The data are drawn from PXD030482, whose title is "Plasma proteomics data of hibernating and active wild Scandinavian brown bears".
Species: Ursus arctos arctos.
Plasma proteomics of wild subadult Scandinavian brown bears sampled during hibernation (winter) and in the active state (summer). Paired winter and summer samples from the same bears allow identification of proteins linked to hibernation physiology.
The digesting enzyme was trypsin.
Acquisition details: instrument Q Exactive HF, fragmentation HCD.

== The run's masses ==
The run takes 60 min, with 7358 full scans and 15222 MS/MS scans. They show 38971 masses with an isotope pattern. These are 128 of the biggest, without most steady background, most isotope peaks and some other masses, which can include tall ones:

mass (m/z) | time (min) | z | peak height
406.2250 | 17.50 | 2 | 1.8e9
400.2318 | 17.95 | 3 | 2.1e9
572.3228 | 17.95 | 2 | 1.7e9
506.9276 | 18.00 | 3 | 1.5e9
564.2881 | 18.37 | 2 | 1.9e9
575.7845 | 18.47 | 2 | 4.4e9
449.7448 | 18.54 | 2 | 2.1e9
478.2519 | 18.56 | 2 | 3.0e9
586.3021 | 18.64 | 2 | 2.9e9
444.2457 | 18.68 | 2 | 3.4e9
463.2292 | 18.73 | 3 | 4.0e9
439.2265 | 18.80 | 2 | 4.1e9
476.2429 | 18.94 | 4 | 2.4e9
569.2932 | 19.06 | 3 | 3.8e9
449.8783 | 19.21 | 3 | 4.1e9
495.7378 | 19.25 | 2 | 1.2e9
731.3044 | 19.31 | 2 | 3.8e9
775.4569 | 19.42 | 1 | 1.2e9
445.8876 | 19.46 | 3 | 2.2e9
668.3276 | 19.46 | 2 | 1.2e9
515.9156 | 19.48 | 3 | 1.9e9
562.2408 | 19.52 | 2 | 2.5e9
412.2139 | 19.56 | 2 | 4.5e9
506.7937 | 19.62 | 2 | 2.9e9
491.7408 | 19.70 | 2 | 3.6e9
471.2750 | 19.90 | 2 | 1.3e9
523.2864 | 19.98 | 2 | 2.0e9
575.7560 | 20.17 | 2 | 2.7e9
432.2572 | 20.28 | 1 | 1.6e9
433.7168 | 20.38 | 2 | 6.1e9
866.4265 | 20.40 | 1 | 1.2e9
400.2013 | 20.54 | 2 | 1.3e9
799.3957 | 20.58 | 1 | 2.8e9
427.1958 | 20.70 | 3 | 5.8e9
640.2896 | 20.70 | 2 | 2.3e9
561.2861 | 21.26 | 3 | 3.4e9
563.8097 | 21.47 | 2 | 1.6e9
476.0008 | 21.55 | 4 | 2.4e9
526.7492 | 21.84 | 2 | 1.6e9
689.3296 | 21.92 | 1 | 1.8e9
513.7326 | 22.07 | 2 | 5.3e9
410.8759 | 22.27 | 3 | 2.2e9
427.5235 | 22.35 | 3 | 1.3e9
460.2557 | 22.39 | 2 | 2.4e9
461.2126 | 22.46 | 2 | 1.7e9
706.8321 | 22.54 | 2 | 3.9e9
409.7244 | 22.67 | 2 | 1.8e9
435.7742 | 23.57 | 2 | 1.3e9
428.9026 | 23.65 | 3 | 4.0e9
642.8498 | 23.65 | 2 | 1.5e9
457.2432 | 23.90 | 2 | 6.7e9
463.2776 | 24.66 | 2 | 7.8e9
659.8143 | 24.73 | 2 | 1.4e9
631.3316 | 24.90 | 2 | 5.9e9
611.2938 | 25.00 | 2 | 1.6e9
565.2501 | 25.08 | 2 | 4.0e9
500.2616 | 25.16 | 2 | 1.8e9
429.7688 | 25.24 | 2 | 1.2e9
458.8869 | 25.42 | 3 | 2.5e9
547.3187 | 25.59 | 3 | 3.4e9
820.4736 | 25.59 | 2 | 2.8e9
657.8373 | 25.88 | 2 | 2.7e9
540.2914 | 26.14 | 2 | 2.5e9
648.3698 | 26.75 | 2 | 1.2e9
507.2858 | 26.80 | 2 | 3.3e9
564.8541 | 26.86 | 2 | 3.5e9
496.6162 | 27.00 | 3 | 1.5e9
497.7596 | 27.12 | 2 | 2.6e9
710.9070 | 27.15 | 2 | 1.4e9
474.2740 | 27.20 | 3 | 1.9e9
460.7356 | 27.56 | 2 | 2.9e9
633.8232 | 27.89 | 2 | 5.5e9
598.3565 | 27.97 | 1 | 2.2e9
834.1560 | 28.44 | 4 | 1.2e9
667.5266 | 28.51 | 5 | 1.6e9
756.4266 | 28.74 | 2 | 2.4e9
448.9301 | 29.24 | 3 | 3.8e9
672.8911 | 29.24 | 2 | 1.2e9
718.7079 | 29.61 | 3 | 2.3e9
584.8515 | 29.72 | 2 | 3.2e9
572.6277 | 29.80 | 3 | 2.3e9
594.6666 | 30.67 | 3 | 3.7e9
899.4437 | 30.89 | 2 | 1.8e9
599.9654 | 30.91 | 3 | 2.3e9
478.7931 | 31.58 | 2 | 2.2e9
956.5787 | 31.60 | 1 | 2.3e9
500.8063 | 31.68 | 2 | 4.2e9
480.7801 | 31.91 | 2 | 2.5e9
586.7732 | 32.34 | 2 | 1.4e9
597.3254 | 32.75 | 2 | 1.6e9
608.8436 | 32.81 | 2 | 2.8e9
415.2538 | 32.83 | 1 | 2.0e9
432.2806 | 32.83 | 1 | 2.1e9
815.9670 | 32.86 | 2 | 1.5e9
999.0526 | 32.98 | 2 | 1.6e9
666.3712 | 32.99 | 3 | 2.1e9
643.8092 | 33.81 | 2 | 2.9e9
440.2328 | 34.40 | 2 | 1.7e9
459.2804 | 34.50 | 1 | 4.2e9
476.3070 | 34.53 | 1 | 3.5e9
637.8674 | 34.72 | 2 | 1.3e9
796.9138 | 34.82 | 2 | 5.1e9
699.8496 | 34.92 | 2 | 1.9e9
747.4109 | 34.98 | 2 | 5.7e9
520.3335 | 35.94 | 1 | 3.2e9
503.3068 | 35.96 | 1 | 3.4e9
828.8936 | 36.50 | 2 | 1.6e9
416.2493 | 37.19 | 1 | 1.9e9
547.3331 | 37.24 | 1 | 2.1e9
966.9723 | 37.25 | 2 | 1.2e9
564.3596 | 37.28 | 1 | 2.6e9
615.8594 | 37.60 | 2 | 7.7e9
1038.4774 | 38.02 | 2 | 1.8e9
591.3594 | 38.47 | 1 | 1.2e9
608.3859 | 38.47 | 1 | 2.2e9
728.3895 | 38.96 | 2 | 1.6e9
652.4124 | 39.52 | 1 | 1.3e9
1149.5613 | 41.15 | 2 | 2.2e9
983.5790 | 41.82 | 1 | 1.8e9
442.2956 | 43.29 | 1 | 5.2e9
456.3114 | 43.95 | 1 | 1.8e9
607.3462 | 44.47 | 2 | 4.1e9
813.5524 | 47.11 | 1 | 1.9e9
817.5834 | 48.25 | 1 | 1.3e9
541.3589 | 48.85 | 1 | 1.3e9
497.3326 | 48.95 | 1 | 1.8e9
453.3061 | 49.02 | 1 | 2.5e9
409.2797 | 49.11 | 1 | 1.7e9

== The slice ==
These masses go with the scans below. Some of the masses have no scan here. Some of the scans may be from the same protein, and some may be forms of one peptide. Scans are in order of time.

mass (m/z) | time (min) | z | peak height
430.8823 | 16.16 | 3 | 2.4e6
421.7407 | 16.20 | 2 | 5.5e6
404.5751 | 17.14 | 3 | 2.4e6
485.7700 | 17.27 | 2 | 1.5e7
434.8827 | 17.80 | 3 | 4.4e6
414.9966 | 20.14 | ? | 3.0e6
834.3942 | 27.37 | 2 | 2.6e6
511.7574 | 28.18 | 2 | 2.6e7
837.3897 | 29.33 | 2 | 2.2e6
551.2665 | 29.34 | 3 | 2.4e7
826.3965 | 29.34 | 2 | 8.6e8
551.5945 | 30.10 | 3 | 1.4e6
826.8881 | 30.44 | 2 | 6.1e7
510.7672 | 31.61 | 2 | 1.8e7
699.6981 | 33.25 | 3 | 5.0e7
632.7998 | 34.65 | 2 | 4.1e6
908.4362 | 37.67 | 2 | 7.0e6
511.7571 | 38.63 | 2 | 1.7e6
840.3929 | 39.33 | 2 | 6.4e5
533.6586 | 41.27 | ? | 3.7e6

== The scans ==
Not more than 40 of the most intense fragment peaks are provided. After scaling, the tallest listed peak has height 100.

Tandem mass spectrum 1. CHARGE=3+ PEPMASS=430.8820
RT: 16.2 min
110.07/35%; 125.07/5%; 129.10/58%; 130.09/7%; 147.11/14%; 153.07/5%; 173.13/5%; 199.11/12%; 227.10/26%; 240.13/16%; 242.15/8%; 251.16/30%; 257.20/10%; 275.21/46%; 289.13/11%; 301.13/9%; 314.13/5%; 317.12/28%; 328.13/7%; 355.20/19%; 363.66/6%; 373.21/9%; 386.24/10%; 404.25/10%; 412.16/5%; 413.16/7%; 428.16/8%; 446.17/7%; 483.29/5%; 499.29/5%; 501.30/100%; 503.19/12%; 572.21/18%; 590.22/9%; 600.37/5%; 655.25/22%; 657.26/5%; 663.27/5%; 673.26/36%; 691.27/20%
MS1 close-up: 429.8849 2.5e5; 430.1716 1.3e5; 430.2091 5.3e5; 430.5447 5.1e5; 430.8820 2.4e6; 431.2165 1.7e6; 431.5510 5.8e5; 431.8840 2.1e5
Peptide: H[+15.9949]YEGSTVPEKK - fair
Source protein: Haptoglobin (A0A452S2W8, Ursus americanus), if the peptide is right
Fragment assignments: imm. H 110.07, y1-H2O 129.10, y1-NH3 130.09, y1 147.11, int(PE-CO) 199.11, int(PE) 227.10, y4-H2O^2 242.15, y4^2 251.16, y2-H2O 257.20, y2 275.21, a2 289.13, b2 317.12, int(PEK) 355.20, y3-H2O 386.24, y3 404.25, b3-H2O 428.16, b3 446.17, y4-H2O 483.29, y4 501.30, b4 503.19, b5-H2O 572.21, b5 590.22, y5 600.37, a6 663.27, b6-H2O 673.26, b6 691.27

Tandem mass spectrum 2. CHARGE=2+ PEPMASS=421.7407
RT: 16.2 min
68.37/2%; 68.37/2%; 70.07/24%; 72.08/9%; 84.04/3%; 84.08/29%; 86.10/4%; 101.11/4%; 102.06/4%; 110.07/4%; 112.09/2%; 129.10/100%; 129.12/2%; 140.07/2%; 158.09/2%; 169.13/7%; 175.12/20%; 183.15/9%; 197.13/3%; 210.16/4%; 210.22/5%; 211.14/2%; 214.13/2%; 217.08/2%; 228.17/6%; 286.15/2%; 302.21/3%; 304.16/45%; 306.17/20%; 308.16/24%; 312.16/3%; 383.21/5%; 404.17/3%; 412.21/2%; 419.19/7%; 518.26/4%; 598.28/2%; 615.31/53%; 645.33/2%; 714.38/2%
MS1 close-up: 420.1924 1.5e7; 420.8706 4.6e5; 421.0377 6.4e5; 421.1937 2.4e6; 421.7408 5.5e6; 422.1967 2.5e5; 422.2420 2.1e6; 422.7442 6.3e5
Peptide: KVPVDER - firm
Source protein: Haptoglobin (A0A452S2W8, Ursus americanus)
Fragment assignments: imm. P 70.07, imm. V 72.08, imm. E-H2O 84.04, imm. K-NH3 84.08, a1 101.11, imm. E 102.06, imm. R-NH3 112.09, y1-NH3 158.09, int(VP-CO) 169.13, y1 175.12, int(VP) 197.13, b2-H2O 210.16, b2-NH3 211.14, b2 228.17, y2-H2O 286.15, y2 304.16, y5^2 308.16, int(PVD) 312.16, y3 419.19, y4 518.26, y5-NH3 598.28, y5 615.31, y6 714.38

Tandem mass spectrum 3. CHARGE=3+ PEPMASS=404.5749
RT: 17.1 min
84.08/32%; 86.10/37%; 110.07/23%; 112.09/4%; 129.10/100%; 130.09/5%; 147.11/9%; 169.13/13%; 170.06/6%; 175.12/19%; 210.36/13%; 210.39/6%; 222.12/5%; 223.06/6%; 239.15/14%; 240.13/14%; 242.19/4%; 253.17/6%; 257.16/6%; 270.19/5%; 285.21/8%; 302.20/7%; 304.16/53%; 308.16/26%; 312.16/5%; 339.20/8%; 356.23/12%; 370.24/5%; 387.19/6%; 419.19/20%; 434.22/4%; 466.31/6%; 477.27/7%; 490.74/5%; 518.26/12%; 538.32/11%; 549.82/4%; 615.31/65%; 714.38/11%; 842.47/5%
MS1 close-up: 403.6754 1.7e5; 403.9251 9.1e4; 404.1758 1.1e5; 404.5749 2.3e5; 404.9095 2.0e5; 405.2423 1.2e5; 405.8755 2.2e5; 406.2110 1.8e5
Against scan 2, the neutral mass is about 369.24 Da heavier. Shared peaks include scan 2's y1, y2, y3, y4, y5, y5^2 and y6.
Peptide: LKQKVPVDER - firm
Source protein: Haptoglobin (A0A452S2W8, Ursus americanus)
Fragment assignments: imm. K-NH3 84.08, imm. L/I 86.10, imm. R-NH3 112.09, y1 175.12, b2 242.19, int(KQ) 257.16, y2 304.16, y5^2 308.16, int(PVD) 312.16, int(QKV) 356.23, b3 370.24, y3 419.19, y4 518.26, y9^2 549.82, y5 615.31, y6 714.38, y7 842.47

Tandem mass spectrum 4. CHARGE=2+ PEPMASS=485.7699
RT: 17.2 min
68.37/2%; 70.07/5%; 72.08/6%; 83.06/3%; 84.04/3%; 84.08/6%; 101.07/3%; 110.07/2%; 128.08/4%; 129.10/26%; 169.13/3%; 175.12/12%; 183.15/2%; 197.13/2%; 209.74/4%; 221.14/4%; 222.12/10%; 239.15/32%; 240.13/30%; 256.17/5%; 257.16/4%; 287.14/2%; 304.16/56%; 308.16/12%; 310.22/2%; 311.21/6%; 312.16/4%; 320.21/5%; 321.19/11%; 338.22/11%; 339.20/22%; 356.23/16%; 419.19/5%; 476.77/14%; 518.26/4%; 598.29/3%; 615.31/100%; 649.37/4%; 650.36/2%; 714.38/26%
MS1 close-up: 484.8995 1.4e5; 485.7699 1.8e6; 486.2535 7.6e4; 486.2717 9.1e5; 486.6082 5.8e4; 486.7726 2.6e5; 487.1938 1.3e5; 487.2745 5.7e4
Compared with scan 2, the neutral mass is about 128.06 Da heavier. Shared peaks include scan 2's y1, y2, y3, y4, y5, y5^2 and y6. Moved by the same mass: that scan's b2 to 356.23 (b3 here).
Peptide: QKVPVDER - firm
Source protein: Haptoglobin (A0A452S2W8, Ursus americanus)
Fragment assignments: imm. P 70.07, imm. V 72.08, imm. E-H2O 84.04, imm. K-NH3 84.08, a1 101.07, int(VP-CO) 169.13, y1 175.12, int(VP) 197.13, b2-H2O 239.15, b2-NH3 240.13, b2 257.16, y2-NH3 287.14, y2 304.16, y5^2 308.16, int(PVD) 312.16, b3-H2O 338.22, b3-NH3 339.20, b3 356.23, y3 419.19, precursor-H2O^2 476.77, y4 518.26, y5-NH3 598.29, y5 615.31, b6-H2O 649.37, y6 714.38

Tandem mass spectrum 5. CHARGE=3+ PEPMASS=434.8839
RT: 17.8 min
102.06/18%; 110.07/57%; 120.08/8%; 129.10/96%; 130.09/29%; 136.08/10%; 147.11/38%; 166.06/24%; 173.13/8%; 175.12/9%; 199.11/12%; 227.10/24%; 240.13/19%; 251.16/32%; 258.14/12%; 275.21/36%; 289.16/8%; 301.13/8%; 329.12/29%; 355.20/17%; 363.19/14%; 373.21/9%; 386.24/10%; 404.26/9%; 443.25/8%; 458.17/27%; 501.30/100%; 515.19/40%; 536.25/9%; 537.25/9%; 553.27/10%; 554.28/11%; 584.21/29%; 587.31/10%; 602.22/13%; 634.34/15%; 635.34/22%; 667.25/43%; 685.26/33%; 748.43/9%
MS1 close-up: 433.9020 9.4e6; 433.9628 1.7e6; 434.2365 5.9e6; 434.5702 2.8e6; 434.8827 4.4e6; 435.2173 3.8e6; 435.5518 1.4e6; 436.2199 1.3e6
Peptide: [+27.9949]-HYEGSTVPEKK - good
Source protein: Haptoglobin (A0A452S2W8, Ursus americanus)
Fragment assignments: imm. E 102.06, imm. H 110.07, y1-H2O 129.10, y1-NH3 130.09, imm. Y 136.08, y1 147.11, b1 166.06, int(PE-CO) 199.11, int(PE) 227.10, int(EK-H2O) 240.13, y4^2 251.16, int(EK) 258.14, y2 275.21, a2 301.13, b2 329.12, int(PEK) 355.20, y3-H2O 386.24, y3 404.26, b3 458.17, y4 501.30, b4 515.19, b5-H2O 584.21, b5 602.22, b6-H2O 685.26

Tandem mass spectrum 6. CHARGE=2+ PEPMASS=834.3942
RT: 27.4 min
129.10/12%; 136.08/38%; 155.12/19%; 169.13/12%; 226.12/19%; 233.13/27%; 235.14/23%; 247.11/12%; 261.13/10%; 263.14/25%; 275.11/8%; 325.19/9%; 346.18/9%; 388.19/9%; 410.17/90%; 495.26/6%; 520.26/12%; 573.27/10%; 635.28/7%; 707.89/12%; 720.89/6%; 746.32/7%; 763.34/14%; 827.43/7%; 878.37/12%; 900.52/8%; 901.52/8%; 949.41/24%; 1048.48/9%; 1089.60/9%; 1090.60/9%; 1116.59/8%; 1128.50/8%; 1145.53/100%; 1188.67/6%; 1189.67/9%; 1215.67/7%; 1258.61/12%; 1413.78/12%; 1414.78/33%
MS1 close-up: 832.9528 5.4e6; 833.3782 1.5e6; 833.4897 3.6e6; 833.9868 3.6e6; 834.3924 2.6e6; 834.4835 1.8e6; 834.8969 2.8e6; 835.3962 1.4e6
Peptide: YVM[+15.9949]LPVADQDNC[+57.0215]VK - firm
Source protein: Haptoglobin (A0A452S2W8, Ursus americanus)
Fragment assignments: y1-H2O 129.10, imm. Y 136.08, int(M[+15.9949]L-CO) 233.13, a2 235.14, int(VM[+15.9949]) 247.11, int(M[+15.9949]L) 261.13, b2 263.14, b3-CH4SO 346.18, b3 410.17, y4 520.26, y10^2 573.27, y5 635.28, y6-NH3 746.32, y6 763.34, y7 878.37, y8 949.41, y9 1048.48, y10-NH3 1128.50, y10 1145.53, y11 1258.61

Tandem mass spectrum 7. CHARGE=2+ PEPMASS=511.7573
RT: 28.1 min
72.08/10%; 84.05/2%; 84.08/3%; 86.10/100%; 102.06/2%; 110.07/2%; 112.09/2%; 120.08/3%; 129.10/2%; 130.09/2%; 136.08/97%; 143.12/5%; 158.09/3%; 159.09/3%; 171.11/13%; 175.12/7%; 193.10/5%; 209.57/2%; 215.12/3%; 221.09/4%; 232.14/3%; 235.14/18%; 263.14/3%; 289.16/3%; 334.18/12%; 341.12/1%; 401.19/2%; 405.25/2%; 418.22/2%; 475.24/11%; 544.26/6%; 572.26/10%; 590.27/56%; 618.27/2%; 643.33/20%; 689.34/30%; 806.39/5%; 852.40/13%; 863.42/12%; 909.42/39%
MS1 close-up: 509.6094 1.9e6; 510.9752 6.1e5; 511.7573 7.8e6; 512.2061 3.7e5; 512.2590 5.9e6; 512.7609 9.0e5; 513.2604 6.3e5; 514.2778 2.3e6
Peptide: IGYVS[+27.9949]GWGR - good
Source protein: Haptoglobin (A0A452S2W8, Ursus americanus)
Fragment assignments: imm. V 72.08, imm. L/I 86.10, imm. R-NH3 112.09, imm. Y 136.08, a2 143.12, y1-NH3 158.09, imm. W 159.09, b2 171.11, y1 175.12, int(GY-CO) 193.10, y2-NH3 215.12, int(GY) 221.09, y2 232.14, int(YV-CO) 235.14, int(YV) 263.14, b3 334.18, y3-NH3 401.19, y3 418.22, y4 475.24, y5-H2O 572.26, y5 590.27, y6 689.34, y7 852.40, y8 909.42

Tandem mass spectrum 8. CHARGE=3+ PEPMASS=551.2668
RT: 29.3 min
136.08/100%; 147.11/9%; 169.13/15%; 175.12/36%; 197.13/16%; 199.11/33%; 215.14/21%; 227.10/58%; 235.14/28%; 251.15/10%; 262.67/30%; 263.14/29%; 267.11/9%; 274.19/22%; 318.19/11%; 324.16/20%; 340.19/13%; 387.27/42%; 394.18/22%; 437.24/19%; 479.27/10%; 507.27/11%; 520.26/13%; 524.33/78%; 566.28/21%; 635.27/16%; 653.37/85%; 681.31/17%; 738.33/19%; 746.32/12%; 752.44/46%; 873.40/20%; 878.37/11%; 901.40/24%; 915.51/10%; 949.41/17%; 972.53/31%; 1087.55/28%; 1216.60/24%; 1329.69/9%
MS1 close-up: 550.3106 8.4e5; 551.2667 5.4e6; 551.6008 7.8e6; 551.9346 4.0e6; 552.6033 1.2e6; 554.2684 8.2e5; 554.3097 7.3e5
Relative to scan 6, this peptide measures about 16.00 Da lighter. The peaks in common include that scan's b2, y4, y7 and y8. Shifted by that mass: that scan's b3 to 394.18.
Peptide: YVMLPVADQDNC[+57.0215]VK - firm
Source protein: Haptoglobin (A0A452S2W8, Ursus americanus)
Fragment assignments: imm. Y 136.08, y1 147.11, a2 235.14, b2 263.14, b3 394.18, b4 507.27, y4 520.26, y6-NH3 746.32, y7 878.37, y8 949.41

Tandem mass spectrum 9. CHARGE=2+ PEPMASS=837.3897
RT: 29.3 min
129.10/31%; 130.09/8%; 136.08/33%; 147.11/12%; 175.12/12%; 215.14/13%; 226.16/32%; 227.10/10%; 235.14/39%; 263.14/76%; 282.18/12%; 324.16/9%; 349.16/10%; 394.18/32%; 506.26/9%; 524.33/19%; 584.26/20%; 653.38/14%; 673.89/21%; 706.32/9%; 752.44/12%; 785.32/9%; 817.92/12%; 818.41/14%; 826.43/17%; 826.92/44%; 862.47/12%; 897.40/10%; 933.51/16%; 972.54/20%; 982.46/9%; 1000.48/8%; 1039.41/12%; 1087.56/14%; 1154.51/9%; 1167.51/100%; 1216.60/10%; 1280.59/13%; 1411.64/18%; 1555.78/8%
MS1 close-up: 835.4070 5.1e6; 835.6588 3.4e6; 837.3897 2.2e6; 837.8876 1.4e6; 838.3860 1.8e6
Peptide: YVMLPVADQDNC[+57.0215]VK + a sodium ion in place of a proton (+21.982 Da) (site open) - tentative
Source protein: Haptoglobin (A0A452S2W8, Ursus americanus), if the peptide is right
Fragment assignments: y1-H2O 129.10, y1-NH3 130.09, imm. Y 136.08, y1 147.11, a2 235.14, b2 263.14, b3 394.18, y10^2 584.26, y12^2 706.32, b10 1154.51, y10 1167.51, y11 1280.59, y12 1411.64

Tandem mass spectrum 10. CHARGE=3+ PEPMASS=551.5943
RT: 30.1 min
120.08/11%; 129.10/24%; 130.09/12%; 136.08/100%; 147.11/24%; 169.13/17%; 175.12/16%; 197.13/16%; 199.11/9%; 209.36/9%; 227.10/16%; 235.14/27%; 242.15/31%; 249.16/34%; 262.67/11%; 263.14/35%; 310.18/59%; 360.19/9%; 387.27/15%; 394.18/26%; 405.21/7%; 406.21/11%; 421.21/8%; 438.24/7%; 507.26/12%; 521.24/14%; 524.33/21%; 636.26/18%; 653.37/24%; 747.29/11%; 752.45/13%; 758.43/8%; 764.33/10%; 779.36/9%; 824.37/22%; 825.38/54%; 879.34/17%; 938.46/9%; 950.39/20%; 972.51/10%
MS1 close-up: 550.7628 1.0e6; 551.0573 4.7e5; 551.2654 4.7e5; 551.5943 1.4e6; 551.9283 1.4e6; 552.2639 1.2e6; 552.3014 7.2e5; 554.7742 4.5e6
Relative to scan 8, the neutral mass is about 0.98 Da heavier. Shared peaks include that scan's b2, b3, b4 and y1. Shifted by that mass: scan 8's y4 to 521.24, y7 to 879.34, y8 to 950.39.
Peptide: YVMLPVADQDN[+0.9840]C[+57.0215]VK - firm
Source protein: Haptoglobin (A0A452S2W8, Ursus americanus)
Fragment assignments: y1-H2O 129.10, y1-NH3 130.09, imm. Y 136.08, y1 147.11, int(PV-CO) 169.13, int(PV) 197.13, a2 235.14, b2 263.14, b3 394.18, y3 406.21, b4 507.26, y4 521.24, y5 636.26, y6-NH3 747.29, y6 764.33, y7 879.34, y8 950.39

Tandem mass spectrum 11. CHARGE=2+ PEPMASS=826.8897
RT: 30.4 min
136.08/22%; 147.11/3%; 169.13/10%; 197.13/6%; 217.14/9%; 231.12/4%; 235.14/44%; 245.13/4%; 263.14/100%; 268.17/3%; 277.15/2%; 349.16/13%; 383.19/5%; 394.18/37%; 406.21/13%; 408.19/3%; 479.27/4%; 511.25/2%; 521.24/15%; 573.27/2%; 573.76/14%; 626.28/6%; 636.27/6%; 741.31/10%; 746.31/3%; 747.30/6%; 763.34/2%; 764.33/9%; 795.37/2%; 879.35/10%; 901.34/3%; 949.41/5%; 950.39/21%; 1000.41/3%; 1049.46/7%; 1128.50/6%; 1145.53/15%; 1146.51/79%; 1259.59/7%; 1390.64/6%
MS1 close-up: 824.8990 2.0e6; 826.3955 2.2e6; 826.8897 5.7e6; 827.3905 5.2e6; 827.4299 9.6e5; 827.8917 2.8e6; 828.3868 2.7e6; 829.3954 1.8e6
The same neutral mass as scan 10, in a different charge state and at about the same time. The peaks in common include that scan's b3, y1, y3, y4, y5, y6, y7 and y8.
Peptide: YVMLPVADQDN[+0.9840]C[+57.0215]VK - firm
Source protein: Haptoglobin (A0A452S2W8, Ursus americanus)
Fragment assignments: imm. Y 136.08, y1 147.11, int(PV-CO) 169.13, int(PV) 197.13, int(ML-CO) 217.14, int(VM) 231.12, a2 235.14, int(ML) 245.13, b2 263.14, int(PVA) 268.17, int(PVAD) 383.19, b3 394.18, y3 406.21, int(PVADQ) 511.25, y4 521.24, y10^2 573.76, int(PVADQD) 626.28, y5 636.27, y6-H2O 746.31, y6-NH3 747.30, y6 764.33, y7 879.35, y8 950.39, y9 1049.46, y10-H2O 1128.50, y10 1146.51, y11 1259.59, y12 1390.64

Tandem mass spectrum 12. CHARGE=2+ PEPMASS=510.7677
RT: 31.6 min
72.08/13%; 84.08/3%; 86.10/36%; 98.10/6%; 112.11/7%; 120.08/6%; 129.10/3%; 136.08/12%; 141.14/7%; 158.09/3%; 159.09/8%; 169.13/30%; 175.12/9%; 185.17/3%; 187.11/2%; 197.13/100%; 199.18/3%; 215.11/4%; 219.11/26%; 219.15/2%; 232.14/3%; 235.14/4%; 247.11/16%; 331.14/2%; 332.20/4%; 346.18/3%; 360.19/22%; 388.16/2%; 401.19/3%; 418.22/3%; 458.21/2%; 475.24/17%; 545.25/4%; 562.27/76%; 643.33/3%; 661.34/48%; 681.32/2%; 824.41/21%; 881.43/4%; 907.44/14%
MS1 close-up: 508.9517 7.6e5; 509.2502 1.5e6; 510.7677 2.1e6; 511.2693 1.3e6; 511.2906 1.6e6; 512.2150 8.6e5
Relative to scan 7, the neutral mass is about 1.98 Da lighter. Shared peaks include that scan's y1, y2, y3 and y4.
Peptide: [+26.0157]-IGYVSGWGR - good
Source protein: Haptoglobin (A0A452S2W8, Ursus americanus)
Fragment assignments: imm. V 72.08, imm. L/I 86.10, a1 112.11, imm. Y 136.08, y1-NH3 158.09, imm. W 159.09, a2 169.13, y1 175.12, int(VS) 187.11, b2 197.13, y2-NH3 215.11, y2 232.14, int(SGW) 331.14, a3 332.20, b3 360.19, int(SGWG) 388.16, y3-NH3 401.19, y3 418.22, y4-NH3 458.21, y4 475.24, y5-NH3 545.25, y5 562.27, y6-H2O 643.33, y6 661.34, y7 824.41, y8 881.43

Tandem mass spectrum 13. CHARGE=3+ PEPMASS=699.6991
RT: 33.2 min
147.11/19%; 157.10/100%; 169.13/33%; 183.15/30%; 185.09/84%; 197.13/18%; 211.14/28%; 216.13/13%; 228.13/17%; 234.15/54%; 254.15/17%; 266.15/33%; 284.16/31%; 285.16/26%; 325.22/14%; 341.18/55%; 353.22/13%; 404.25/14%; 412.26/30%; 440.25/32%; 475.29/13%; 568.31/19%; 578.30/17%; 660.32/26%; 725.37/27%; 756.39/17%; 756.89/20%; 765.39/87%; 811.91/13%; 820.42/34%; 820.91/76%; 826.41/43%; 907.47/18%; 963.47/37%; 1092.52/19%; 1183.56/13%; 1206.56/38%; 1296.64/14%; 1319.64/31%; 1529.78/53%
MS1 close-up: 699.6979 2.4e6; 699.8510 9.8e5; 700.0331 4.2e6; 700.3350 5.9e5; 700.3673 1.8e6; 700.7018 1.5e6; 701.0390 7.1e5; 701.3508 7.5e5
Peptide: SPVGVQPILNEHTFCAGLSK - firm
Source protein: Haptoglobin (A0A452S2W8, Ursus americanus)
Fragment assignments: y1 147.11, a2 157.10, int(PV-CO) 169.13, int(PI-CO) 183.15, b2 185.09, int(PV) 197.13, int(PI) 211.14, y2-H2O 216.13, int(VQ) 228.13, y2 234.15, int(PVG) 254.15, b3-H2O 266.15, b3 284.16, int(GVQ) 285.16, b4 341.18, int(PVGV) 353.22, y4 404.25, a5 412.26, b5 440.25, y5 475.29, b6 568.31, y6 578.30, y12^2 660.32, y7 725.37, y14-H2O^2 756.39, y14-NH3^2 756.89, y14^2 765.39, b15^2 811.91, y15-H2O^2 820.42, y15-NH3^2 820.91, y8 826.41, y17^2 907.47, y9 963.47, y10 1092.52, y11 1206.56, y12 1319.64, y14 1529.78

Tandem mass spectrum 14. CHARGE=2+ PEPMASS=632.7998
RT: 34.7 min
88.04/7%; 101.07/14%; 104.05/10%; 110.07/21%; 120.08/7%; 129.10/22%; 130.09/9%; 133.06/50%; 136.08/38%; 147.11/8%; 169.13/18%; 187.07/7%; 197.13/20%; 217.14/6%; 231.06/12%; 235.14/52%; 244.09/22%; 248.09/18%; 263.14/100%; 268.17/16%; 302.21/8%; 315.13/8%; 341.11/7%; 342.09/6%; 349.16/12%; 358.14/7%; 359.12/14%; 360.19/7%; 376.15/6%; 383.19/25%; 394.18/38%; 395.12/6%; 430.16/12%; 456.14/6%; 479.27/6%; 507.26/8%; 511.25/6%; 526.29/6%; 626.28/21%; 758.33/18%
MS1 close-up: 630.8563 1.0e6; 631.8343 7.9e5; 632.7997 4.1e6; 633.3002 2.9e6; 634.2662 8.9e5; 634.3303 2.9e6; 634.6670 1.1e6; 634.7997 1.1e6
Relative to scan 8, this peptide measures about 387.19 Da lighter. Shared peaks include scan 8's b2, b3 and b4. Shifted by that mass: that scan's y4 to 133.06 (y1 here).
Peptide: YVMLPVADQDN - firm
Source protein: Haptoglobin (A0A452S2W8, Ursus americanus)
Fragment assignments: imm. D 88.04, imm. Q 101.07, imm. M 104.05, y1 133.06, imm. Y 136.08, int(PV-CO) 169.13, int(AD) 187.07, int(PV) 197.13, y2-NH3 231.06, a2 235.14, int(DQ) 244.09, y2 248.09, b2 263.14, int(PVA) 268.17, int(ADQ) 315.13, y3-H2O 358.14, y3-NH3 359.12, y3 376.15, int(PVAD) 383.19, b3 394.18, int(ADQD) 430.16, a4 479.27, b4 507.26, int(PVADQ) 511.25, int(PVADQD) 626.28, y7 758.33

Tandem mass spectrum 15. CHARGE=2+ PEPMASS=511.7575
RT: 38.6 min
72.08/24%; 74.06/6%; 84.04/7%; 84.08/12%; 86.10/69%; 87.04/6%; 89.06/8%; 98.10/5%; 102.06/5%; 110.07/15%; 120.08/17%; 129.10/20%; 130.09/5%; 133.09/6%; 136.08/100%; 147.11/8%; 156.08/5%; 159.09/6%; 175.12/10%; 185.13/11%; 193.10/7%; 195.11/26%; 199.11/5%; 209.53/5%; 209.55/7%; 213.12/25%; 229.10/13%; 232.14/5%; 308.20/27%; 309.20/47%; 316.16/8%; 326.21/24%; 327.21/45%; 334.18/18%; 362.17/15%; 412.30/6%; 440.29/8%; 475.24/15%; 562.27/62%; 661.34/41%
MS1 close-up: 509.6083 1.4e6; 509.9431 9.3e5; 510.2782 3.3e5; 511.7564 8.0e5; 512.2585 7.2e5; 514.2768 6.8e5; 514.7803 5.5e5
Same precursor as scan 7, but 10 min later. A modification may sit on another residue here, which would move the fragments between the two sites. The peaks in common include scan 7's y1, y2 and y4.
Peptide: [+27.9949]-IGYVSGWGR - good
Source protein: Haptoglobin (A0A452S2W8, Ursus americanus)
Fragment assignments: imm. V 72.08, imm. L/I 86.10, imm. Y 136.08, imm. W 159.09, y1 175.12, b2 199.11, y2 232.14, a3 334.18, b3 362.17, y4 475.24, y5 562.27, y6 661.34

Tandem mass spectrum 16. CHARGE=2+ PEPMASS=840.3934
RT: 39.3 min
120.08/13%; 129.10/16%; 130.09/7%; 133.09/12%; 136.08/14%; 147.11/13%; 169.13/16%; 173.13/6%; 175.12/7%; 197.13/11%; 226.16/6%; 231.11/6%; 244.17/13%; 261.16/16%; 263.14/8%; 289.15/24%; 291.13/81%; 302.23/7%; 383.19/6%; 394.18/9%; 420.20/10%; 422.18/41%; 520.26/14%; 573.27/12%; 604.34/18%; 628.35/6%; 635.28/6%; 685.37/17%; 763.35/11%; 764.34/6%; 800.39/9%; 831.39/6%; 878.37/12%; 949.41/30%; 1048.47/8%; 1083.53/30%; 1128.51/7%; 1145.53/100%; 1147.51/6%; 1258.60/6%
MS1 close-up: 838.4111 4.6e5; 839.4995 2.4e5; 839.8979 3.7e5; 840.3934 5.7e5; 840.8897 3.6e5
Relative to scan 8, this peptide measures about 27.99 Da heavier. Recurring here: scan 8's y1, y4, y7 and y8. Shifted by that mass: that scan's b2 to 291.13, b3 to 422.18.
Peptide: [+27.9949]-YVMLPVADQDNC[+57.0215]VK - good
Source protein: Haptoglobin (A0A452S2W8, Ursus americanus)
Fragment assignments: y1-H2O 129.10, y1-NH3 130.09, imm. Y 136.08, y1 147.11, int(PV-CO) 169.13, int(PV) 197.13, a2 263.14, b2 291.13, int(PVAD) 383.19, a3 394.18, b3 422.18, y4 520.26, y10^2 573.27, y5 635.28, y6 763.35, precursor-H2O^2 831.39, y7 878.37, y8 949.41, y9 1048.47, y10-NH3 1128.51, y10 1145.53

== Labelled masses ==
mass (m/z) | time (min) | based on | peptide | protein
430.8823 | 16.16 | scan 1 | H[+15.9949]YEGSTVPEKK (uncertain) | Haptoglobin (A0A452S2W8), if the peptide is right
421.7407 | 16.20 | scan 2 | KVPVDER | Haptoglobin (A0A452S2W8)
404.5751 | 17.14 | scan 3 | LKQKVPVDER | Haptoglobin (A0A452S2W8)
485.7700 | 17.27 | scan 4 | QKVPVDER | Haptoglobin (A0A452S2W8)
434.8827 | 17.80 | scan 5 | [+27.9949]-HYEGSTVPEKK | Haptoglobin (A0A452S2W8)
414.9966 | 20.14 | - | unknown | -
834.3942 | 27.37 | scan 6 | YVM[+15.9949]LPVADQDNC[+57.0215]VK | Haptoglobin (A0A452S2W8)
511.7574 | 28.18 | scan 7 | IGYVS[+27.9949]GWGR | Haptoglobin (A0A452S2W8)
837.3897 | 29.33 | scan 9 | YVMLPVADQDNC[+57.0215]VK with a sodium ion in place of a proton (+21.982 Da) (unlocalised) (only a guess) | Haptoglobin (A0A452S2W8), if the peptide is right
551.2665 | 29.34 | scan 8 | YVMLPVADQDNC[+57.0215]VK | Haptoglobin (A0A452S2W8)
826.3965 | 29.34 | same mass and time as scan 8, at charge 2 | YVMLPVADQDNC[+57.0215]VK | Haptoglobin (A0A452S2W8)
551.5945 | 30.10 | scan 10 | YVMLPVADQDN[+0.9840]C[+57.0215]VK | Haptoglobin (A0A452S2W8)
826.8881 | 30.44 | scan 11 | YVMLPVADQDN[+0.9840]C[+57.0215]VK | Haptoglobin (A0A452S2W8)
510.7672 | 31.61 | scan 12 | [+26.0157]-IGYVSGWGR | Haptoglobin (A0A452S2W8)
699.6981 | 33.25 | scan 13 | SPVGVQPILNEHTFCAGLSK | Haptoglobin (A0A452S2W8)
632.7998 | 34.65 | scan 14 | YVMLPVADQDN | Haptoglobin (A0A452S2W8)
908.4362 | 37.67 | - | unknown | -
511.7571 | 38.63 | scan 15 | [+27.9949]-IGYVSGWGR | Haptoglobin (A0A452S2W8)
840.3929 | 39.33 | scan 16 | [+27.9949]-YVMLPVADQDNC[+57.0215]VK | Haptoglobin (A0A452S2W8)
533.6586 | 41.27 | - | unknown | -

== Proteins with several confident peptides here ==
- Scans 2, 3, 4, 5, 6, 7, 8, 10, 11, 12, 13, 14, 15 and 16: 8 peptides of Haptoglobin (A0A452S2W8, Ursus americanus). These scans cover residues 192-201, 218-226, 238-262 and 266-285 of its 346 residues. Scans 1 and 9 may belong here too.